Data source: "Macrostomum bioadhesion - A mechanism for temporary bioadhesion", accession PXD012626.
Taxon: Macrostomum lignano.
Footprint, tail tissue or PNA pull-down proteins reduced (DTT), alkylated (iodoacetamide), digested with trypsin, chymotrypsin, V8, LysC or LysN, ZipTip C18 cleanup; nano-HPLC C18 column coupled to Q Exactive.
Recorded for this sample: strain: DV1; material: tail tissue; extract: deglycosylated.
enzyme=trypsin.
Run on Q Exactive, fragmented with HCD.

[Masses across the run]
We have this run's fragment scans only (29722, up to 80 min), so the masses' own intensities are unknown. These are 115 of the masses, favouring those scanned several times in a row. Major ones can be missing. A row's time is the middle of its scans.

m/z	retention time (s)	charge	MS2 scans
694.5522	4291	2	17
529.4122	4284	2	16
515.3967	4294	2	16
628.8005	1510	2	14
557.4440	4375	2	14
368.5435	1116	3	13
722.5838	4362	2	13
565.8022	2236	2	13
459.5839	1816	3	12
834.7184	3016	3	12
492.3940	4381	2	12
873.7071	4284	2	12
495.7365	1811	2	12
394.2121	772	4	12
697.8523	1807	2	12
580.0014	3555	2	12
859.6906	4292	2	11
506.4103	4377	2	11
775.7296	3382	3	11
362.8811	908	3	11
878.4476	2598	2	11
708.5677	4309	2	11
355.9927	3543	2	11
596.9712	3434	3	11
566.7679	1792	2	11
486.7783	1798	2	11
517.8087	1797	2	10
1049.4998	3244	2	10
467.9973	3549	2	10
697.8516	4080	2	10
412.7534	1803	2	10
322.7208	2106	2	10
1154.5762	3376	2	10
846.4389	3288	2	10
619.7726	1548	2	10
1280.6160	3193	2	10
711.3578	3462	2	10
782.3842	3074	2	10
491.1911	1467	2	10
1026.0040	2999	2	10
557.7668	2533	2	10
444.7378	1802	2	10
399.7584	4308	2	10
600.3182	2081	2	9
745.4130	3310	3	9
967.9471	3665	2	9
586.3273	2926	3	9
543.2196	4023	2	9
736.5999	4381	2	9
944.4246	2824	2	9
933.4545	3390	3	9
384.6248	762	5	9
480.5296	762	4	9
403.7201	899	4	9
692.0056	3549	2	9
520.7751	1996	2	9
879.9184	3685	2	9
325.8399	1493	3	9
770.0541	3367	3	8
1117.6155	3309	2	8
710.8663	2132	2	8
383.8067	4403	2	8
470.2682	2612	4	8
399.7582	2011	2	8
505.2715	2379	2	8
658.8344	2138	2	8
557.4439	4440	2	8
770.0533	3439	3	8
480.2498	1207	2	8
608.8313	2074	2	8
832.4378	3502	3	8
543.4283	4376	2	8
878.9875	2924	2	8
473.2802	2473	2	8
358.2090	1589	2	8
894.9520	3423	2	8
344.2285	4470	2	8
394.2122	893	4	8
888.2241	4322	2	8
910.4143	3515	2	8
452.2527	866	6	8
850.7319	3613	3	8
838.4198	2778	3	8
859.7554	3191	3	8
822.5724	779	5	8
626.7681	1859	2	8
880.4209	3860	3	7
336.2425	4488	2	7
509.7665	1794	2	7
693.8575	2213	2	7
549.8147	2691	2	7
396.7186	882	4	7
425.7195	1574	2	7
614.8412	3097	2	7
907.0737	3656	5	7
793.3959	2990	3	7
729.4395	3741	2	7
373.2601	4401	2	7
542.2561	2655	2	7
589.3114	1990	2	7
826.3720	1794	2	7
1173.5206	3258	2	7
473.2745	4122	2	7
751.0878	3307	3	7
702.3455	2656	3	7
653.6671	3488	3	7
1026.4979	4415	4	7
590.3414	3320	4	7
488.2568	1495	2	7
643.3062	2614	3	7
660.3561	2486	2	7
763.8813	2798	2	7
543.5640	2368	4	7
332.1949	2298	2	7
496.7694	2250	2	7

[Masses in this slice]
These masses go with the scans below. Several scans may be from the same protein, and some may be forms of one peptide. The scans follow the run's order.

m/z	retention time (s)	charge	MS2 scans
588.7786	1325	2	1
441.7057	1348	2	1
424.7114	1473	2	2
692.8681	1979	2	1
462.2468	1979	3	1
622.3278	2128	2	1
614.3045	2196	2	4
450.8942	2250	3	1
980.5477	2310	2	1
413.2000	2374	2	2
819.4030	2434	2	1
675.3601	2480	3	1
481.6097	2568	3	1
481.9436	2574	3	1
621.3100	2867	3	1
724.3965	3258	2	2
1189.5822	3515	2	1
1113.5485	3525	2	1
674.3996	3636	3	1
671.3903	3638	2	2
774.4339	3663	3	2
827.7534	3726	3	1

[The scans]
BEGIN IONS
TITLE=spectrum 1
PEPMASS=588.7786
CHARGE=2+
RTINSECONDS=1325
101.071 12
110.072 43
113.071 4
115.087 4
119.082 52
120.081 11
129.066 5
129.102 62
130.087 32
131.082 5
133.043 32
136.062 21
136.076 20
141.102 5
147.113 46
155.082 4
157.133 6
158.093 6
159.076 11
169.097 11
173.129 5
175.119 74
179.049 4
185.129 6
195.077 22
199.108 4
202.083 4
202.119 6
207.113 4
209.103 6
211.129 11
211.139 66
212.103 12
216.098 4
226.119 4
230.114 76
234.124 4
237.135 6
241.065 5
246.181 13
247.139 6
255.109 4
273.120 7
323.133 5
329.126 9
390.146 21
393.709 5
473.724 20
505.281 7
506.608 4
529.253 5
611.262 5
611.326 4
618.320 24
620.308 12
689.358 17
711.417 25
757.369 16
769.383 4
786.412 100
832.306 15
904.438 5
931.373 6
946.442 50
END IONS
What each peak is: y1 +K at 147.113 | y2 +V at 246.181 | y4 +C[Carbamidomethyl]V at 505.281 | y5 +D at 620.308 | y6 +H at 757.369 | y7 +F at 904.438 | b2 +AS at 159.076 | b3 +N at 273.120 | b7 at 832.306 | b8 +V at 931.373 | y1-H2O at 129.102 | y1-NH3 at 130.087 | b3-H2O at 255.109 | a2 at 131.082 | Imm-H at 110.072 | Imm-F at 120.081 | Imm-C(cam) at 133.043
Assignment: ASNFHDC[Carbamidomethyl]VVK 99%
Source protein: Pyruvate carboxylase (A0A1I8GUR2)

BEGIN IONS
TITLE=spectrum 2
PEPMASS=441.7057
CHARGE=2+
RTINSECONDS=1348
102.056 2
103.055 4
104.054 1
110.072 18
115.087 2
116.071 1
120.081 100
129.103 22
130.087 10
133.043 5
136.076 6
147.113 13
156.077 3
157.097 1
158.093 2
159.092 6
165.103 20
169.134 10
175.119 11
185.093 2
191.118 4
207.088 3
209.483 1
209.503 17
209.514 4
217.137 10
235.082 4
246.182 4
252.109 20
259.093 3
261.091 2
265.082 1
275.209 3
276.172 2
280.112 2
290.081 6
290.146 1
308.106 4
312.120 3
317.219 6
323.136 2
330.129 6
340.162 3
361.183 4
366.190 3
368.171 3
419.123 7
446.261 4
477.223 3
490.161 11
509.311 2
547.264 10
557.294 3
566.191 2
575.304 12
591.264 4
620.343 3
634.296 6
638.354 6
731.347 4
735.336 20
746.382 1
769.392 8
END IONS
What each peak is: y1 +K at 147.113 | y2 +V at 246.182 | y3 +A at 317.219 | y4 +E at 446.261 | y5 +E at 575.304 | y6 +C[Carbamidomethyl] at 735.336 | y6^2+ at 368.171 | b2 +FC[Carbamidomethyl] at 308.106 | b4 +EE at 566.191 | y1-H2O at 129.103 | y1-NH3 at 130.087 | y5-H2O at 557.294 | a2 at 280.112 | internal EEA-H2O at 312.120 | internal EEA at 330.129 | internal C[Carbamidomethyl]EE at 419.123 | internal C[Carbamidomethyl]EEA at 490.161 | Imm-E at 102.056 | Imm-F at 120.081 | Imm-C(cam) at 133.043
Assignment: FC[Carbamidomethyl]EEAVK 99%
Source protein: Pyruvate carboxylase (A0A1I8GUR2)

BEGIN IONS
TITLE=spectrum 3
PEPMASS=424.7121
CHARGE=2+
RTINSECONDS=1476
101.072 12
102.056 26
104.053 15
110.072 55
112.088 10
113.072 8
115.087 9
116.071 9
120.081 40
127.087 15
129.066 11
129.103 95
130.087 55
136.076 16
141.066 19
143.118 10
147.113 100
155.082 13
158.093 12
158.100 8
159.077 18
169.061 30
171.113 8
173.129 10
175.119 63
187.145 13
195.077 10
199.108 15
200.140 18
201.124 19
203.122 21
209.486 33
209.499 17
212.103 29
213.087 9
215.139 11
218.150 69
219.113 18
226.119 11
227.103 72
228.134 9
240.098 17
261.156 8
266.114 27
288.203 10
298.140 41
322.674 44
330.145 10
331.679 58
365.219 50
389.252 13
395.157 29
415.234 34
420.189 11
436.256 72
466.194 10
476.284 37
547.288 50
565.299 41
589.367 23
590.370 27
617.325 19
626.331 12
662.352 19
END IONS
What each peak is: y1 +K at 147.113 | y2 +A at 218.150 | y3 +F at 365.219 | y4 +A at 436.256 | y5 +E at 565.299 | y6 +P at 662.352 | y6^2+ at 331.679 | y1-H2O at 129.103 | y1-NH3 at 130.087 | y2-H2O at 200.140 | y2-NH3 at 201.124 | y5-H2O at 547.288 | y6-H2O^2+ at 322.674 | b2-H2O at 169.061 | b3-H2O at 266.114 | b4-H2O at 395.157 | b5-H2O at 466.194 | a1 at 102.056 | a2 at 159.077 | internal GP-CO at 127.087 | internal GP at 155.082 | internal PE-CO at 199.108 | internal AF at 219.113 | internal PE at 227.103 | internal PEA at 298.140 | Imm-F at 120.081
Assignment: EGPEAFAK 99%
Source protein: Pyruvate carboxylase (A0A1I8GUR2)

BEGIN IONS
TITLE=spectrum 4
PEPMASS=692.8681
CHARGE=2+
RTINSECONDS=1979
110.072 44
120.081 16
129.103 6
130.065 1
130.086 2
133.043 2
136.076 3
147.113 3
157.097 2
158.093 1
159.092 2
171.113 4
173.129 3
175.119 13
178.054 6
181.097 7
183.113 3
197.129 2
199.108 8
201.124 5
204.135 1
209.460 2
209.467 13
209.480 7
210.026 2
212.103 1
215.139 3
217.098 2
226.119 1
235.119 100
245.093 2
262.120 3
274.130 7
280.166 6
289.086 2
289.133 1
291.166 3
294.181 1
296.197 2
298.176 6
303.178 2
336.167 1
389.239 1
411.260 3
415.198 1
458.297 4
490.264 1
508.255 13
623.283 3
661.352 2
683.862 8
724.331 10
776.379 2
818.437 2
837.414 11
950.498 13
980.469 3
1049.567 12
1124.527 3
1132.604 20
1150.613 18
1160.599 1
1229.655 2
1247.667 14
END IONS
What each peak is: y1 +R at 175.119 | y4 +TTM at 508.255 | y5 +D at 623.283 | y6 +T at 724.331 | y7 +L at 837.414 | y8 +L at 950.498 | y9 +V at 1049.567 | y10 +T at 1150.613 | y11 +P at 1247.667 | b2 +HP at 235.119 | b3 +T at 336.167 | y1-NH3 at 158.093 | y2-NH3 at 289.133 | y10-H2O at 1132.604 | y11-H2O at 1229.655 | precursor-H2O^2+ at 683.862 | internal PT-CO at 171.113 | internal TV-CO at 173.129 | internal PT-H2O at 181.097 | internal TV-H2O at 183.113 | internal LT-H2O at 197.129 | internal PT at 199.108 | internal TV at 201.124 | internal LT at 215.139 | internal PTV-H2O at 280.166 | internal PTV at 298.176 | internal PTVL at 411.260 | Imm-H at 110.072
Assignment: HPTVLLTDTTMR 99%
Source protein: Pyruvate carboxylase (A0A1I8GUR2)

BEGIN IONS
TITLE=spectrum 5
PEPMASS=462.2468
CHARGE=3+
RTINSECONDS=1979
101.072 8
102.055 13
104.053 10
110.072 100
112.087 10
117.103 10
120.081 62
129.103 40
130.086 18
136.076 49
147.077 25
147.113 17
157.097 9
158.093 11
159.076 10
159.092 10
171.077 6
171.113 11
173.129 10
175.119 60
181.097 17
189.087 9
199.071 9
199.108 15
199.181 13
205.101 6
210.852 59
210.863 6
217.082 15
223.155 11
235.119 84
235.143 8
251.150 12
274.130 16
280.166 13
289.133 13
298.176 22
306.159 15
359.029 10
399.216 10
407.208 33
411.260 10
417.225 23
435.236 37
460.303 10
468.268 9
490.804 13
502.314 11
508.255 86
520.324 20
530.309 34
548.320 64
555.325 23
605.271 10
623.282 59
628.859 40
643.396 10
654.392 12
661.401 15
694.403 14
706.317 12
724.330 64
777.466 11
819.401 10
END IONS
Same neutral mass as scan 4, at another charge and at about the same time. Shared peaks include that scan's b2, y1, y4, y5 and y6.
What each peak is: y1 +R at 175.119 | y2 +M at 306.159 | y3 +T at 407.208 | y4 +T at 508.255 | y5 +D at 623.282 | y6 +T at 724.330 | b2 +HP at 235.119 | b4 +TV at 435.236 | b5 +L at 548.320 | b6 +L at 661.401 | y1-NH3 at 158.093 | y2-NH3 at 289.133 | y5-H2O at 605.271 | y6-H2O at 706.317 | y7-H2O at 819.401 | b4-H2O at 417.225 | b5-H2O at 530.309 | b6-H2O at 643.396 | a5 at 520.324 | internal PT-CO at 171.113 | internal PT-H2O at 181.097 | internal TD-CO at 189.087 | internal TD-H2O at 199.071 | internal PT at 199.108 | internal TD at 217.082 | internal PTV-H2O at 280.166 | internal PTV at 298.176 | internal PTVL at 411.260 | Imm-M at 104.053 | Imm-H at 110.072 | Imm-R-NH3 at 112.087
Assignment: HPTVLLTDTTMR 99%
Source protein: Pyruvate carboxylase (A0A1I8GUR2)

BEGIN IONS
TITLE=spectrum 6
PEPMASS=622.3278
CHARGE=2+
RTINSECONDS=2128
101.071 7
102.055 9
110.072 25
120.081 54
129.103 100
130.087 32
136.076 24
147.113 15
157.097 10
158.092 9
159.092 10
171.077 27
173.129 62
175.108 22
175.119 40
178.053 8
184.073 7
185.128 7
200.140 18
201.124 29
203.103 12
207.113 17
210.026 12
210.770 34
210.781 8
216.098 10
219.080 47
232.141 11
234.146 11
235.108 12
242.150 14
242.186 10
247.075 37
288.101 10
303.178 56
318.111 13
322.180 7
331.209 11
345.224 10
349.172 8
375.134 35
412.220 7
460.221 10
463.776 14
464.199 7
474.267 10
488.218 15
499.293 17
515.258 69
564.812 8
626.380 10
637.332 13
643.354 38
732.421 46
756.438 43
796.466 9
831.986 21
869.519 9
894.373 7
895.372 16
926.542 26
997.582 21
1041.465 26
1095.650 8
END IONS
What each peak is: y1 +R at 175.119 | y3 +GA at 303.178 | y5 +PD at 515.258 | y6 +K at 643.354 | y6^2+ at 322.180 | y7 +L at 756.438 | y8 +L at 869.519 | y9 +G at 926.542 | y9^2+ at 463.776 | y10 +A at 997.582 | y10^2+ at 499.293 | y11^2+ +M at 564.812 | b2 +DM at 247.075 | b3 +A at 318.111 | b4 +G at 375.134 | b5 +L at 488.218 | y1-NH3 at 158.092 | a2 at 219.080 | a5 at 460.221 | internal AGL at 242.150
Assignment: DMAGLLKPDGAR 99%
Source protein: Pyruvate carboxylase (A0A1I8GUR2)

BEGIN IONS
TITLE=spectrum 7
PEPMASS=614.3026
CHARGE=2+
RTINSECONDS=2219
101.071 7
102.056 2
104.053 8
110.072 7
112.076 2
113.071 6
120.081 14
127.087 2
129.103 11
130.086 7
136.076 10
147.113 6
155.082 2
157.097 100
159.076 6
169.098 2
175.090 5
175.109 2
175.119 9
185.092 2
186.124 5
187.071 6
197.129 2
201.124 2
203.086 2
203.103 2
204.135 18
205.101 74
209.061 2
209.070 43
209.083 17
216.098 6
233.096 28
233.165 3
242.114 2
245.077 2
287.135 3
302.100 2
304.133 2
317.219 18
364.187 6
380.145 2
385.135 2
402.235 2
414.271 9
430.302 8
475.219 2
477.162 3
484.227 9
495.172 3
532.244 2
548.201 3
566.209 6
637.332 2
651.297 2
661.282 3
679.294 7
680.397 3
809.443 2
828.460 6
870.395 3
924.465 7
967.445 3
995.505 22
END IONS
What each peak is: y1 +K at 147.113 | y2 +G at 204.135 | y3 +I at 317.219 | y4 +L at 430.302 | y6 +SY at 680.397 | y7 +E at 809.443 | y8 +D at 924.465 | y9 +A at 995.505 | b2 +TM at 233.096 | b3 +A at 304.133 | b5 +DE at 548.201 | y1-H2O at 129.103 | y1-NH3 at 130.086 | y2-H2O at 186.124 | a2 at 205.101 | internal SYL at 364.187 | internal ESY at 380.145 | internal DESY at 495.172 | Imm-E at 102.056 | Imm-M at 104.053 | Imm-Y at 136.076
Assignment: TMADESYLIGK 99%
Source protein: Pyruvate carboxylase (A0A1I8GUR2)

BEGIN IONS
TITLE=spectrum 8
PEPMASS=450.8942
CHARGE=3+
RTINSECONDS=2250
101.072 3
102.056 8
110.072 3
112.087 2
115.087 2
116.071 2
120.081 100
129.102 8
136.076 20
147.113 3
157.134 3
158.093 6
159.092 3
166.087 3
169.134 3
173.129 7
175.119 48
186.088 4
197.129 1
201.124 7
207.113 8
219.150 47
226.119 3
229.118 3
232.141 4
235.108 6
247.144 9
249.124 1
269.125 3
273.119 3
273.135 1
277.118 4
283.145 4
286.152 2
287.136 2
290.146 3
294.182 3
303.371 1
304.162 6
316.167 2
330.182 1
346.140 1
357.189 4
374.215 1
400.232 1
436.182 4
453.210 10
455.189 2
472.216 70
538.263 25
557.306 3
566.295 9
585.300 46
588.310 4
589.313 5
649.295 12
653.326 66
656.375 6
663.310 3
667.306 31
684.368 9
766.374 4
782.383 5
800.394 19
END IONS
What each peak is: y1 +R at 175.119 | y2 +E at 304.162 | y3^2+ +F at 226.119 | y4 +S at 538.263 | y5 +E at 667.306 | y6 +V at 766.374 | b3 +RAE at 357.189 | b4 +D at 472.216 | b5 +L at 585.300 | b6 +V at 684.368 | y1-NH3 at 158.093 | y2-H2O at 286.152 | y2-NH3 at 287.136 | y5-H2O at 649.295 | b4-NH3 at 455.189 | a5 at 557.306 | a6 at 656.375 | internal DL-CO at 201.124 | internal SF-CO at 207.113 | internal DL at 229.118 | internal SF at 235.108 | internal FE-CO at 249.124 | internal FE at 277.118 | Imm-E at 102.056 | Imm-R-NH3 at 112.087 | Imm-F at 120.081
Assignment: RAEDLVESFER 99%
Source protein: Pyruvate carboxylase (A0A1I8GUR2)

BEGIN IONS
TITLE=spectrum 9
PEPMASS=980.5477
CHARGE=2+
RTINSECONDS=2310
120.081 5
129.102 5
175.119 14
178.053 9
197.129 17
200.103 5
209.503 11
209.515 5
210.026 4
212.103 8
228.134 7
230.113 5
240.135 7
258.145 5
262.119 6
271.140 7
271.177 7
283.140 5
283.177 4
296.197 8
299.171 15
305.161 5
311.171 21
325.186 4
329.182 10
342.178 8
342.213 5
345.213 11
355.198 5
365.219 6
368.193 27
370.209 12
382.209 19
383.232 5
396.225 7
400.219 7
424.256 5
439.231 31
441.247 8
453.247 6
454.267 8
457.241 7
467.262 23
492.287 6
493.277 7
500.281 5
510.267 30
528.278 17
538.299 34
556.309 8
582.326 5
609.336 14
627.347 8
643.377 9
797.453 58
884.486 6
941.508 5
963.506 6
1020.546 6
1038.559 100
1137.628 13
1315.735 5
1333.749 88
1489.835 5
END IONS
What each peak is: y6 at 643.377 | y8 +PG at 797.453 | y9 +S at 884.486 | y10 +G at 941.508 | y11 +P at 1038.559 | y12 +V at 1137.628 | y14 +PV at 1333.749 | y16 +GV at 1489.835 | b3 +AAS at 230.113 | b4 +V at 329.182 | b5 +A at 400.219 | b7 +AG at 528.278 | b8 +V at 627.347 | y1-H2O at 129.102 | y11-H2O at 1020.546 | y14-H2O at 1315.735 | b3-H2O at 212.103 | b4-H2O at 311.171 | b5-H2O at 382.209 | b6-H2O at 453.247 | b7-H2O at 510.267 | b8-H2O at 609.336 | a7 at 500.281 | internal VP at 197.129 | internal AAG at 200.103 | internal AGV at 228.134 | internal ASV-H2O at 240.135 | internal ASV at 258.145 | internal VPV at 296.197 | internal VAAG at 299.171 | internal AGVP at 325.186 | internal PGPI at 365.219 | internal GPIQ at 396.225 | internal PGPIQ at 493.277
Assignment: AASVAAGVPVVPGSPGPIQSAK 99%
Source protein: Pyruvate carboxylase (A0A1I8GUR2)

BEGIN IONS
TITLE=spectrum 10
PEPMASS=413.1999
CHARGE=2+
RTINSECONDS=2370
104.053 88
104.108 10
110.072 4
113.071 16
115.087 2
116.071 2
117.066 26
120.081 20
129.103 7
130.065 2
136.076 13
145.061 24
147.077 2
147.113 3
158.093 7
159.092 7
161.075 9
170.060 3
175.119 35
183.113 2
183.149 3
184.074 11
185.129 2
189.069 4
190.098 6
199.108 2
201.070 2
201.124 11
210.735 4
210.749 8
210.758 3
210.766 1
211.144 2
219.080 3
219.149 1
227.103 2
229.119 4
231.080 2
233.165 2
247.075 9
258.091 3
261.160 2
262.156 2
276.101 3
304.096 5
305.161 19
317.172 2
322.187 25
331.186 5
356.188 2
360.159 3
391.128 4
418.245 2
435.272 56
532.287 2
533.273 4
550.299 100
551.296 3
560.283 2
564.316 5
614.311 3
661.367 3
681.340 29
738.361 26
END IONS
What each peak is: y1 +R at 175.119 | y2 +F at 322.187 | y3 +I at 435.272 | y4 +D at 550.299 | y5 +M at 681.340 | y6 +G at 738.361 | b2 +SG at 145.061 | b3 +M at 276.101 | b4 +D at 391.128 | y1-NH3 at 158.093 | y2-NH3 at 305.161 | y3-NH3 at 418.245 | y4-H2O at 532.287 | y4-NH3 at 533.273 | b3-H2O at 258.091 | a2 at 117.066 | internal GM-CO at 161.075 | internal GM at 189.069 | internal DI-CO at 201.124 | internal MD-CO at 219.080 | internal DI at 229.119 | internal IF-CO at 233.165 | internal MD at 247.075 | internal IF at 261.160 | internal GMD at 304.096 | internal MDI at 360.159 | Imm-M at 104.053 | Imm-F at 120.081
Assignment: SGMDIFR 99%
Source protein: Pyruvate carboxylase (A0A1I8GUR2)

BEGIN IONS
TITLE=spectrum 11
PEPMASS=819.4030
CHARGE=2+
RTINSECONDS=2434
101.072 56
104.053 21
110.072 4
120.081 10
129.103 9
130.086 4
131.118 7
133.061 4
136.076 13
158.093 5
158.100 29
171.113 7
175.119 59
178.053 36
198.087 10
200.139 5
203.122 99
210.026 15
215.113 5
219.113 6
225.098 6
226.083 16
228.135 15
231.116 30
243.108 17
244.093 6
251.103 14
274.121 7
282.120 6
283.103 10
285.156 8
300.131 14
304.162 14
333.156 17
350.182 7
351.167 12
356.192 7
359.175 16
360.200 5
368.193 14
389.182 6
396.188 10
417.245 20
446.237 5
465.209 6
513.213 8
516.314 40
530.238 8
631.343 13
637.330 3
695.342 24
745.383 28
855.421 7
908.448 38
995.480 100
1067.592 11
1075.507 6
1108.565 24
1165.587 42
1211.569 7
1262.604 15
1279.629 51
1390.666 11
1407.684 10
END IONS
What each peak is: y1 +R at 175.119 | y2 +E at 304.162 | y3 +L at 417.245 | y4 +V at 516.314 | y5 +D at 631.343 | y6 +N at 745.383 | y7 +Y at 908.448 | y8 +S at 995.480 | y9 +L at 1108.565 | y10 +G at 1165.587 | y11 +N at 1279.629 | y12 +Q at 1407.684 | b2 +MV at 231.116 | b3 +Q at 359.175 | b5 +NG at 530.238 | y1-NH3 at 158.093 | y11-NH3 at 1262.604 | y12-NH3 at 1390.666 | y12-H2O^2+ at 695.342 | b5-NH3 at 513.213 | a2 at 203.122 | internal GL at 171.113 | internal VQ-CO at 200.139 | internal QN-CO at 215.113 | internal VQ at 228.135 | internal QN at 243.108 | internal SY at 251.103 | internal NGL at 285.156 | internal QNG at 300.131 | Imm-Q at 101.072 | Imm-M at 104.053 | Imm-Y at 136.076
Assignment: MVQNGLSYNDVLER 99%
Source protein: Pyruvate carboxylase (A0A1I8GUR2)

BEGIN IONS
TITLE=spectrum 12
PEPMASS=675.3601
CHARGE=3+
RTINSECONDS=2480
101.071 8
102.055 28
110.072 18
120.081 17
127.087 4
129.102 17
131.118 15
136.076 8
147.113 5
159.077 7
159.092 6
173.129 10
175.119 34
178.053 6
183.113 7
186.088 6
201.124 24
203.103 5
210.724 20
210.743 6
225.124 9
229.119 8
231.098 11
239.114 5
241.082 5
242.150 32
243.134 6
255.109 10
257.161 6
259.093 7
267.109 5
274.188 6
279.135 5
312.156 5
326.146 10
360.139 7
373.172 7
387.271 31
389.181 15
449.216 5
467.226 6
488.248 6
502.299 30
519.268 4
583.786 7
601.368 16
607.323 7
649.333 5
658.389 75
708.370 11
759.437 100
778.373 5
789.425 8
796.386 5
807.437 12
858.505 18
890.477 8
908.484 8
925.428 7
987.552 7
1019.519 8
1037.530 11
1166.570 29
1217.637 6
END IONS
What each peak is: y1 +R at 175.119 | y2 +V at 274.188 | y3 +I at 387.271 | y4 +D at 502.299 | y5 +V at 601.368 | y6 +G at 658.389 | y7 +T at 759.437 | y8 +V at 858.505 | y9 +E at 987.552 | y11 +TE at 1217.637 | b2 +IQ at 242.150 | b5 +VEH at 607.323 | b6 +T at 708.370 | b7 +V at 807.437 | b8 +T at 908.484 | b9 +E at 1037.530 | b9^2+ at 519.268 | b10 +E at 1166.570 | b10^2+ at 583.786 | y2-NH3 at 257.161 | b2-NH3 at 225.124 | b7-H2O at 789.425 | b8-H2O at 890.477 | b9-H2O at 1019.519 | internal TG at 159.077 | internal TV-CO at 173.129 | internal TV-H2O at 183.113 | internal TV at 201.124 | internal TE-CO at 203.103 | internal VE at 229.119 | internal TE at 231.098 | internal HT at 239.114 | internal EE-H2O at 241.082 | internal EE at 259.093 | internal EH at 267.109 | internal TEE at 360.139 | internal TGVD at 373.172 | internal VEHT at 467.226 | Imm-Q at 101.071 | Imm-E at 102.055 | Imm-H at 110.072
Assignment: IQVEHTVTEEVTGVDIVR 99%
Source protein: Pyruvate carboxylase (A0A1I8GUR2)

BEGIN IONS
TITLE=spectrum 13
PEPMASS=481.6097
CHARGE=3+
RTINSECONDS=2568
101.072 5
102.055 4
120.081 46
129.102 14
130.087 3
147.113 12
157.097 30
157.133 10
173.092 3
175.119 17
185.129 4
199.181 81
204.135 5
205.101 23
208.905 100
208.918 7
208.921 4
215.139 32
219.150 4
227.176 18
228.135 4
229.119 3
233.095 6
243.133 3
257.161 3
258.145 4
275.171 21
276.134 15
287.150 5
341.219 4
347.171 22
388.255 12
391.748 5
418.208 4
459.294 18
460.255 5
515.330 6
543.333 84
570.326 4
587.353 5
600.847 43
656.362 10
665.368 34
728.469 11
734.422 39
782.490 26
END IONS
What each peak is: y1 +R at 175.119 | y5 at 515.330 | y8 +PGL at 782.490 | y8^2+ at 391.748 | y10^2+ +FR at 543.333 | y11^2+ +D at 600.847 | y12^2+ +E at 665.368 | b2 +LE at 243.133 | y12-H2O^2+ at 656.362 | a2 at 215.139 | internal GLG at 228.135 | internal GLGI at 341.219 | Imm-E at 102.055 | Imm-F at 120.081
Assignment: LEDFRPGLGIGIR 90%
Source protein: Pyruvate carboxylase (A0A1I8GUR2)

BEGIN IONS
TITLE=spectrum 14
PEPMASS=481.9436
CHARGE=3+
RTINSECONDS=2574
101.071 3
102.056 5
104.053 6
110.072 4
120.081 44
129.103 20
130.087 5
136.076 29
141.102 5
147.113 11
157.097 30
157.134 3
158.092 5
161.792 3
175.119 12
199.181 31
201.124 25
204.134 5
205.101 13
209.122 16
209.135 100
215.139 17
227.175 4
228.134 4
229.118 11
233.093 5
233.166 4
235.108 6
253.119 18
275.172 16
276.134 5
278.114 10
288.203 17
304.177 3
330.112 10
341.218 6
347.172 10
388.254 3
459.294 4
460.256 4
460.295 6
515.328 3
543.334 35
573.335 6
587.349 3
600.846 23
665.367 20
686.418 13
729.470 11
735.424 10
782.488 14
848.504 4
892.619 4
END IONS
What each peak is: y1 +R at 175.119 | y2 +I at 288.203 | y5 +GIG at 515.328 | y8 +PGL at 782.488 | y10^2+ +FR at 543.334 | y11^2+ +D at 600.846 | y12^2+ +E at 665.367 | y1-NH3 at 158.092 | a2 at 215.139 | internal GLG at 228.134 | internal GLGI at 341.218 | Imm-E at 102.056 | Imm-F at 120.081
Assignment: LEDFRPGLGIGIR selected as M+1 99%
Source protein: Pyruvate carboxylase (A0A1I8GUR2)

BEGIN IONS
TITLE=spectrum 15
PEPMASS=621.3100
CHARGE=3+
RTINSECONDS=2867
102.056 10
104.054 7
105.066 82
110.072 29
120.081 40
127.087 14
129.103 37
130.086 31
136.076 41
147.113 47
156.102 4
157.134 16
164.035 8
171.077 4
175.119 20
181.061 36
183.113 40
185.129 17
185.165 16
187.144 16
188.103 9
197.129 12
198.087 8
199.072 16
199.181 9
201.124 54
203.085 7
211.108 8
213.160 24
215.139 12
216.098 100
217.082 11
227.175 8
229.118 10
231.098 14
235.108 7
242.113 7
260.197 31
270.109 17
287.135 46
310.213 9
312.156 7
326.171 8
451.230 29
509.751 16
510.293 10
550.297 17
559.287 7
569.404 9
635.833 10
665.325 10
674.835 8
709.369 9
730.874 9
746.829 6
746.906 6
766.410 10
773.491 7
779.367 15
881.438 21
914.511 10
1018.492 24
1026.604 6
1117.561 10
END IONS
What each peak is: y1 +K at 147.113 | y2 +L at 260.197 | y3^2+ +I at 187.144 | y5 +PV at 569.404 | y7 +GF at 773.491 | y11^2+ at 635.833 | y12^2+ +F at 709.369 | b2 +EV at 229.118 | y1-H2O at 129.103 | y1-NH3 at 130.086 | b2-H2O at 211.108 | b3-H2O at 312.156 | a1 at 102.056 | a2 at 201.124 | internal PVI at 310.213 | Imm-H at 110.072 | Imm-F at 120.081
Assignment: EVTDFC[Carbamidomethyl]AEHGFPVILK 99%
Source protein: Pyruvate carboxylase (A0A1I8GUR2)

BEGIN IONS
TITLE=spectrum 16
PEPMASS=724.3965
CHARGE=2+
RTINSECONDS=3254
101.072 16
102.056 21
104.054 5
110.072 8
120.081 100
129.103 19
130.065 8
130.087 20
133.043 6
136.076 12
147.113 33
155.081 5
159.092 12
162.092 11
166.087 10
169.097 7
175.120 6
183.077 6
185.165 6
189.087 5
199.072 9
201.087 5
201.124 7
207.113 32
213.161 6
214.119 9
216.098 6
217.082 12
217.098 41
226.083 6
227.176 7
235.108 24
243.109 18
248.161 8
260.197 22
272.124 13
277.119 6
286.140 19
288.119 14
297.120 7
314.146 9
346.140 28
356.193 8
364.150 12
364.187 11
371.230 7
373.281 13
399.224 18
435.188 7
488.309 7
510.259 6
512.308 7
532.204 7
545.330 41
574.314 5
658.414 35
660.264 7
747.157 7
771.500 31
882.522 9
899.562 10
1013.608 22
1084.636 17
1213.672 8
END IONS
What each peak is: y1 +K at 147.113 | y2 +I at 260.197 | y3 +I at 373.281 | y4 +D at 488.309 | y5 +G at 545.330 | y6 +L at 658.414 | y7 +L at 771.500 | y8 +Q at 899.562 | y9 +N at 1013.608 | y10 +A at 1084.636 | y11 +E at 1213.672 | b2 +FS at 235.108 | b3 +E at 364.150 | b4 +A at 435.188 | y1-H2O at 129.103 | y1-NH3 at 130.087 | y8-NH3 at 882.522 | b2-H2O at 217.098 | b3-H2O at 346.140 | b5-NH3 at 532.204 | b6-NH3 at 660.264 | a2 at 207.113 | internal EA-H2O at 183.077 | internal SE-CO at 189.087 | internal SE-H2O at 199.072 | internal EA at 201.087 | internal SE at 217.082 | internal LL at 227.176 | internal NQ at 243.109 | internal LGD at 286.140 | internal SEA at 288.119 | internal ANQ at 314.146 | internal NQL at 356.193 | internal LLGD at 399.224 | Imm-Q at 101.072 | Imm-E at 102.056 | Imm-F at 120.081
Assignment: FSEANQLLGDIIK 99%
Source protein: Pyruvate carboxylase (A0A1I8GUR2)

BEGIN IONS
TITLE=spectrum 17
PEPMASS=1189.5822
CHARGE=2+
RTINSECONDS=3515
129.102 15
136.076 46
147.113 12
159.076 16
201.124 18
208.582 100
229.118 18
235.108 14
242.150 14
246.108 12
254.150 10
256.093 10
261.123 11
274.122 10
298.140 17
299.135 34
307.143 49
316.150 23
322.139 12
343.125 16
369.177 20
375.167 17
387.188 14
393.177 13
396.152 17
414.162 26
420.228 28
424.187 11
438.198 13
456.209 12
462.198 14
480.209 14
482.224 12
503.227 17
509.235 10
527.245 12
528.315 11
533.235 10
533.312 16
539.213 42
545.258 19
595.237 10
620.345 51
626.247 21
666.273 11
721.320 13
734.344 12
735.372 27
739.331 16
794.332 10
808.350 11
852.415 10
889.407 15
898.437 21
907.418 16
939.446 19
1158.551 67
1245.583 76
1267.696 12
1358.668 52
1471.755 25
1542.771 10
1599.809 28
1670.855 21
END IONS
What each peak is: y1 +K at 147.113 | y2 +C[Carbamidomethyl] at 307.143 | y3 +L at 420.228 | y4 +L at 533.312 | y5 +S at 620.345 | y6 +D at 735.372 | y7 +Y at 898.437 | y9 +PY at 1158.551 | y10 +S at 1245.583 | y11 +I at 1358.668 | y12 +I at 1471.755 | y14 +GA at 1599.809 | y15 +A at 1670.855 | b2 +LD at 229.118 | b3 +S at 316.150 | b4 +A at 387.188 | b6 +SA at 545.258 | b10 at 907.418 | y1-H2O at 129.102 | b3-H2O at 298.140 | b4-H2O at 369.177 | b5-H2O at 456.209 | b6-H2O at 527.245 | b10-H2O at 889.407 | a2 at 201.124 | internal SA at 159.076 | internal AY at 235.108 | internal GAI at 242.150 | internal SAS at 246.108 | internal PY at 261.123 | internal LC[Carbamidomethyl] at 274.122 | internal SAY at 322.139 | internal ASAY at 393.177 | internal PYY at 424.187 | internal PYYD at 539.213 | internal PYYDS at 626.247 | internal PYYDSL at 739.331 | Imm-Y at 136.076
Assignment: LDSASAYAGAIISPYYDSLLC[Carbamidomethyl]K 99%
Source protein: Pyruvate carboxylase (A0A1I8GUR2)

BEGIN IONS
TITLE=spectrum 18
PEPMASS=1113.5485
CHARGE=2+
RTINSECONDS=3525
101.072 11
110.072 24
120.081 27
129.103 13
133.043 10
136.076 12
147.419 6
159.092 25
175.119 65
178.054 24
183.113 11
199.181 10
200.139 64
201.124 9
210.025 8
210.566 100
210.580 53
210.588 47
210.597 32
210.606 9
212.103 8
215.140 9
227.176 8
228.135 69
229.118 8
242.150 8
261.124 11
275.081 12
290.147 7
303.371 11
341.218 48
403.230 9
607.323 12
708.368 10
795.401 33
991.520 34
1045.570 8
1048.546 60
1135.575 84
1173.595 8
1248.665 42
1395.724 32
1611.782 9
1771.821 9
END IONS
What each peak is: y1 +R at 175.119 | y2 +D at 290.147 | y3 +L at 403.230 | y5 +GF at 607.323 | y6 +T at 708.368 | y7 +S at 795.401 | y9 +PV at 991.520 | y10 +G at 1048.546 | y11 +S at 1135.575 | y12 +L at 1248.665 | y13 +F at 1395.724 | y16 +C[Carbamidomethyl]SE at 1771.821 | b2 +NL at 228.135 | b3 +L at 341.218 | a2 at 200.139 | internal LS-H2O at 183.113 | internal LL-CO at 199.181 | internal LS at 201.124 | internal LL at 227.176 | internal LD at 229.118 | internal NC[Carbamidomethyl] at 275.081 | Imm-F at 120.081 | Imm-C(cam) at 133.043
Assignment: NLLNC[Carbamidomethyl]SEFLSGPVSTGFLDR 99%
Source protein: Pyruvate carboxylase (A0A1I8GUR2)

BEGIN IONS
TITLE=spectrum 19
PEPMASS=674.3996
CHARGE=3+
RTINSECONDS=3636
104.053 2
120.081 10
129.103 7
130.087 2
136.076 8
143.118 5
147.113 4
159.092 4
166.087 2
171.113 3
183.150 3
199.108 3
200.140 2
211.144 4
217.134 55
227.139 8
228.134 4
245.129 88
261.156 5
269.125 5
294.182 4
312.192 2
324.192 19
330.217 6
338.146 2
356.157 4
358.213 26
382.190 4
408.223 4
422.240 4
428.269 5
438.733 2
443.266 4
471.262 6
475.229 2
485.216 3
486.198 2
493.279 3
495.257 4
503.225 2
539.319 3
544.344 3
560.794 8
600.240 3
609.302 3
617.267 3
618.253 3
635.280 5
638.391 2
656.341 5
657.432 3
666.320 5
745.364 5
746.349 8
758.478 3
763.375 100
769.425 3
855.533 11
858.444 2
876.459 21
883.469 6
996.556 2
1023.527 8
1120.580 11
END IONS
What each peak is: y1 +K at 147.113 | y5 at 544.344 | y6 +I at 657.432 | y7 +T at 758.478 | y8 +P at 855.533 | y8^2+ at 428.269 | b2 +GL at 171.113 | y1-H2O at 129.103 | y1-NH3 at 130.087 | y2-H2O at 200.140 | a2 at 143.118 | Imm-Y at 136.076
Assignment: GLPPVQAYLNIPTIVQVAK 90%
Source protein: Pyruvate carboxylase (A0A1I8GUR2)

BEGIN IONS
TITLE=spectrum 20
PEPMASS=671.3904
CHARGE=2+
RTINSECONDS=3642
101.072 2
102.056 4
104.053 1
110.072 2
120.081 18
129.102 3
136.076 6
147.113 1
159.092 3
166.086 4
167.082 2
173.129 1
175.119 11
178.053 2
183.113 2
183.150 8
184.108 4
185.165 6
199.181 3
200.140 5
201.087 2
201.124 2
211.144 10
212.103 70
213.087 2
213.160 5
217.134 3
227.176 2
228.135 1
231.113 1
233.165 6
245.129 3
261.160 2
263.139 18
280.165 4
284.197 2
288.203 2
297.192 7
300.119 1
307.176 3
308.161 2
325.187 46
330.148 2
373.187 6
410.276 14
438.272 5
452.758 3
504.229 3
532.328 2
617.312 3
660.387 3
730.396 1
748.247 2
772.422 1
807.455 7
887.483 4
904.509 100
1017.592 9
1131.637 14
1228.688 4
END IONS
What each peak is: y1 +R at 175.119 | y2 +L at 288.203 | y4 +ML at 532.328 | y5 +Q at 660.387 | y6 +F at 807.455 | y7 +P at 904.509 | y7^2+ at 452.758 | y8 +I at 1017.592 | y9 +N at 1131.637 | y10 +P at 1228.688 | b2 +IP at 211.144 | b3 +N at 325.187 | b4 +I at 438.272 | y7-NH3 at 887.483 | b3-H2O at 307.176 | b3-NH3 at 308.161 | a2 at 183.150 | a3 at 297.192 | a4 at 410.276 | internal PN-CO at 184.108 | internal LL-CO at 199.181 | internal NI-CO at 200.140 | internal PN at 212.103 | internal PF-CO at 217.134 | internal LL at 227.176 | internal NI at 228.135 | internal PF at 245.129 | internal PFQ at 373.187 | internal PFQM at 504.229 | internal PFQML at 617.312 | internal PFQMLL at 730.396 | Imm-Q at 101.072 | Imm-M at 104.053 | Imm-F at 120.081
Assignment: IPNIPFQMLLR 99%
Source protein: Pyruvate carboxylase (A0A1I8GUR2)

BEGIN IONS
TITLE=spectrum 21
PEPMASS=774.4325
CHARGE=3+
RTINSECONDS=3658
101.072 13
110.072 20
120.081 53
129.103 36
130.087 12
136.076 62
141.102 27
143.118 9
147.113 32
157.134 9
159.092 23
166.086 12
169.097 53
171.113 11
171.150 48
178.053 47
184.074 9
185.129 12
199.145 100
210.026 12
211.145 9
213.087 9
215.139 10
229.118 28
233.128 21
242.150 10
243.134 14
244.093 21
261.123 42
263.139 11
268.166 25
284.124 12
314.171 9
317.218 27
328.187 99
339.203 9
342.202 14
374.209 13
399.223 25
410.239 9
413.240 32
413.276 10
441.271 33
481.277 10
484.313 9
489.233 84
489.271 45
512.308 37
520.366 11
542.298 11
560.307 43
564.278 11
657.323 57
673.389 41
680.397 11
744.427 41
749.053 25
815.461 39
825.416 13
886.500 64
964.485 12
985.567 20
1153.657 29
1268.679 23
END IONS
What each peak is: y1 +K at 147.113 | y3 +AV at 317.218 | y5 +GD at 489.271 | y6 +A at 560.307 | y7 +I at 673.389 | y8 +A at 744.427 | y9 +A at 815.461 | y10 +A at 886.500 | y11 +V at 985.567 | y13 +PA at 1153.657 | y14 +D at 1268.679 | b2 +VV at 199.145 | b3 +E at 328.187 | b4 +I at 441.271 | b5 +A at 512.308 | b7 +PA at 680.397 | y1-H2O at 129.103 | y1-NH3 at 130.087 | y6-H2O at 542.298 | a2 at 171.150 | a4 at 413.276 | a5 at 484.313 | internal AP-CO at 141.102 | internal AV-CO at 143.118 | internal IA-CO at 157.134 | internal AP at 169.097 | internal AV at 171.113 | internal IA at 185.129 | internal DP at 213.087 | internal EI-CO at 215.139 | internal VE at 229.118 | internal PY-CO at 233.128 | internal AVA at 242.150 | internal EI at 243.134 | internal AGD at 244.093 | internal PY at 261.123 | internal PAV at 268.166 | internal DPA at 284.124 | internal EIA at 314.171 | internal PAVA at 339.203 | internal VEI at 342.202 | internal PYL at 374.209 | internal PAVAA at 410.239 | internal VEIA at 413.240 | internal PAVAAA at 481.277 | internal PYLD at 489.233 | internal PAPYLD at 657.323 | Imm-Y at 136.076
Assignment: VVEIAPAPYLDPAVAAAIAGDAVK 99%
Source protein: Pyruvate carboxylase (A0A1I8GUR2)

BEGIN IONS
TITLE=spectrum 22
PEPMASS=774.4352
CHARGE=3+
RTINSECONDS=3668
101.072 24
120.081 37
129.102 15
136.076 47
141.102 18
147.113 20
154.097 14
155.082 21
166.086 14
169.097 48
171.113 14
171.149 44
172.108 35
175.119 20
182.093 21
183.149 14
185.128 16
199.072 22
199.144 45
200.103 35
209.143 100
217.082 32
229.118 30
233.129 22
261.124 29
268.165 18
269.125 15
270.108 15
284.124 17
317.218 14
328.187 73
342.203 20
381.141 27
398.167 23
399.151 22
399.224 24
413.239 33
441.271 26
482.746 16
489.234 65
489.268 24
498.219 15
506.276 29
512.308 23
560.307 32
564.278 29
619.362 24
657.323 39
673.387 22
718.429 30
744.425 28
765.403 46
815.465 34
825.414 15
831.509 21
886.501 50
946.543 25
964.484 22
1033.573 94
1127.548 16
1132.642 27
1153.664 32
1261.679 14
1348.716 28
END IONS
The same precursor as scan 21 and at about the same time. Recurring here: that scan's y3, y5, y6, y7, y8, y9, y10 and y13.
What each peak is: y1 +K at 147.113 | y3 +AV at 317.218 | y5 +GD at 489.268 | y6 +A at 560.307 | y7 +I at 673.387 | y8 +A at 744.425 | y9 +A at 815.465 | y10 +A at 886.501 | y13 +PAV at 1153.664 | b2 +VV at 199.144 | b3 +E at 328.187 | b4 +I at 441.271 | b5 +A at 512.308 | y1-H2O at 129.102 | a2 at 171.149 | internal PAV at 268.165 | internal DPA at 284.124 | internal VEI at 342.203 | internal VEIA at 413.239 | internal PYLD at 489.234 | internal PAPYLD at 657.323 | Imm-Y at 136.076
Assignment: VVEIAPAPYLDPAVAAAIAGDAVK 90%
Source protein: Pyruvate carboxylase (A0A1I8GUR2)

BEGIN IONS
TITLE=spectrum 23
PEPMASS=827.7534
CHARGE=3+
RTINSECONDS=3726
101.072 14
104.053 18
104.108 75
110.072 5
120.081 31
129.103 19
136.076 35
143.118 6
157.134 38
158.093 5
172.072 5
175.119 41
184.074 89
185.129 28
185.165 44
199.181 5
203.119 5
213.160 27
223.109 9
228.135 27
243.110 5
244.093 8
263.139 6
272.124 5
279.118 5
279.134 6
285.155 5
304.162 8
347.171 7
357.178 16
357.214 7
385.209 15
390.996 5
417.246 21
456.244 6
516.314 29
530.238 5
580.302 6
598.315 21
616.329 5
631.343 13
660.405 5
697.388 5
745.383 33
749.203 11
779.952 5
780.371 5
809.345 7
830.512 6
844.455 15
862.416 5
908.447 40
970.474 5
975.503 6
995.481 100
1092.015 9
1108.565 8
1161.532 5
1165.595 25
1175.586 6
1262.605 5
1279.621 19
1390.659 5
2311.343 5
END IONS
Relative to scan 11, this peptide measures about 843.45 Da heavier. Recurring here: that scan's y4, y5, y6, y7, y8, y9, y10 and y11.
What each peak is: y1 +R at 175.119 | y2 +E at 304.162 | y3 +L at 417.246 | y4 +V at 516.314 | y5 +D at 631.343 | y6 +N at 745.383 | y7 +Y at 908.447 | y8 +S at 995.481 | y9 +L at 1108.565 | y10 +G at 1165.595 | y11 +N at 1279.621 | b2 +IV at 213.160 | b4 +GD at 385.209 | b7 +LAQ at 697.388 | b8 +F at 844.455 | b9 +M at 975.503 | y1-NH3 at 158.093 | y11-NH3 at 1262.605 | y12-NH3 at 1390.659 | y21-H2O^2+ at 1175.586 | a2 at 185.165 | a4 at 357.214 | internal LA-CO at 157.134 | internal NG at 172.072 | internal LA at 185.129 | internal VQ at 228.135 | internal QN at 243.110 | internal VGD at 272.124 | internal FM at 279.118 | internal NGL at 285.155 | internal AQF at 347.171 | internal GDLA at 357.178 | Imm-Q at 101.072 | Imm-M at 104.053 | Imm-F at 120.081 | Imm-Y at 136.076
Assignment: IVGDLAQFMVQNGLSYNDVLER 99%
Source protein: Pyruvate carboxylase (A0A1I8GUR2)

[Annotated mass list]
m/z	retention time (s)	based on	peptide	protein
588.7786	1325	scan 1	ASNFHDC[Carbamidomethyl]VVK	Pyruvate carboxylase (A0A1I8GUR2)
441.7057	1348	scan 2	FC[Carbamidomethyl]EEAVK	Pyruvate carboxylase (A0A1I8GUR2)
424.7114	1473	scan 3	EGPEAFAK	Pyruvate carboxylase (A0A1I8GUR2)
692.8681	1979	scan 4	HPTVLLTDTTMR	Pyruvate carboxylase (A0A1I8GUR2)
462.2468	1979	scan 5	HPTVLLTDTTMR	Pyruvate carboxylase (A0A1I8GUR2)
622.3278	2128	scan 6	DMAGLLKPDGAR	Pyruvate carboxylase (A0A1I8GUR2)
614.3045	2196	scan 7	TMADESYLIGK	Pyruvate carboxylase (A0A1I8GUR2)
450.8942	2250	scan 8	RAEDLVESFER	Pyruvate carboxylase (A0A1I8GUR2)
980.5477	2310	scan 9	AASVAAGVPVVPGSPGPIQSAK	Pyruvate carboxylase (A0A1I8GUR2)
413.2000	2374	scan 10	SGMDIFR	Pyruvate carboxylase (A0A1I8GUR2)
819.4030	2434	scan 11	MVQNGLSYNDVLER	Pyruvate carboxylase (A0A1I8GUR2)
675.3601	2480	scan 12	IQVEHTVTEEVTGVDIVR	Pyruvate carboxylase (A0A1I8GUR2)
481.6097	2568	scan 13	LEDFRPGLGIGIR	Pyruvate carboxylase (A0A1I8GUR2)
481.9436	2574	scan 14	LEDFRPGLGIGIR selected as M+1	Pyruvate carboxylase (A0A1I8GUR2)
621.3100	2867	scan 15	EVTDFC[Carbamidomethyl]AEHGFPVILK	Pyruvate carboxylase (A0A1I8GUR2)
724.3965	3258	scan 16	FSEANQLLGDIIK	Pyruvate carboxylase (A0A1I8GUR2)
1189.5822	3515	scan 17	LDSASAYAGAIISPYYDSLLC[Carbamidomethyl]K	Pyruvate carboxylase (A0A1I8GUR2)
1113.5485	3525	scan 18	NLLNC[Carbamidomethyl]SEFLSGPVSTGFLDR	Pyruvate carboxylase (A0A1I8GUR2)
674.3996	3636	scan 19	GLPPVQAYLNIPTIVQVAK	Pyruvate carboxylase (A0A1I8GUR2)
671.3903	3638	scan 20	IPNIPFQMLLR	Pyruvate carboxylase (A0A1I8GUR2)
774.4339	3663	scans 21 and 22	VVEIAPAPYLDPAVAAAIAGDAVK	Pyruvate carboxylase (A0A1I8GUR2)
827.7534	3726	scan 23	IVGDLAQFMVQNGLSYNDVLER	Pyruvate carboxylase (A0A1I8GUR2)

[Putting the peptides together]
- Scans 1, 2, 3, 4, 5, 6, 7, 8, 9, 10, 11, 12, 13, 14, 15, 16, 17, 18, 19, 20, 21, 22 and 23: 20 peptides of Pyruvate carboxylase (A0A1I8GUR2). These scans cover residues 87-116, 166-203, 218-228, 283-306, 339-356, 404-438, 443-452, 474-493, 560-567, 572-583, 646-656, 674-687, 752-763, 902-914 and 921-942 of its 1188 residues.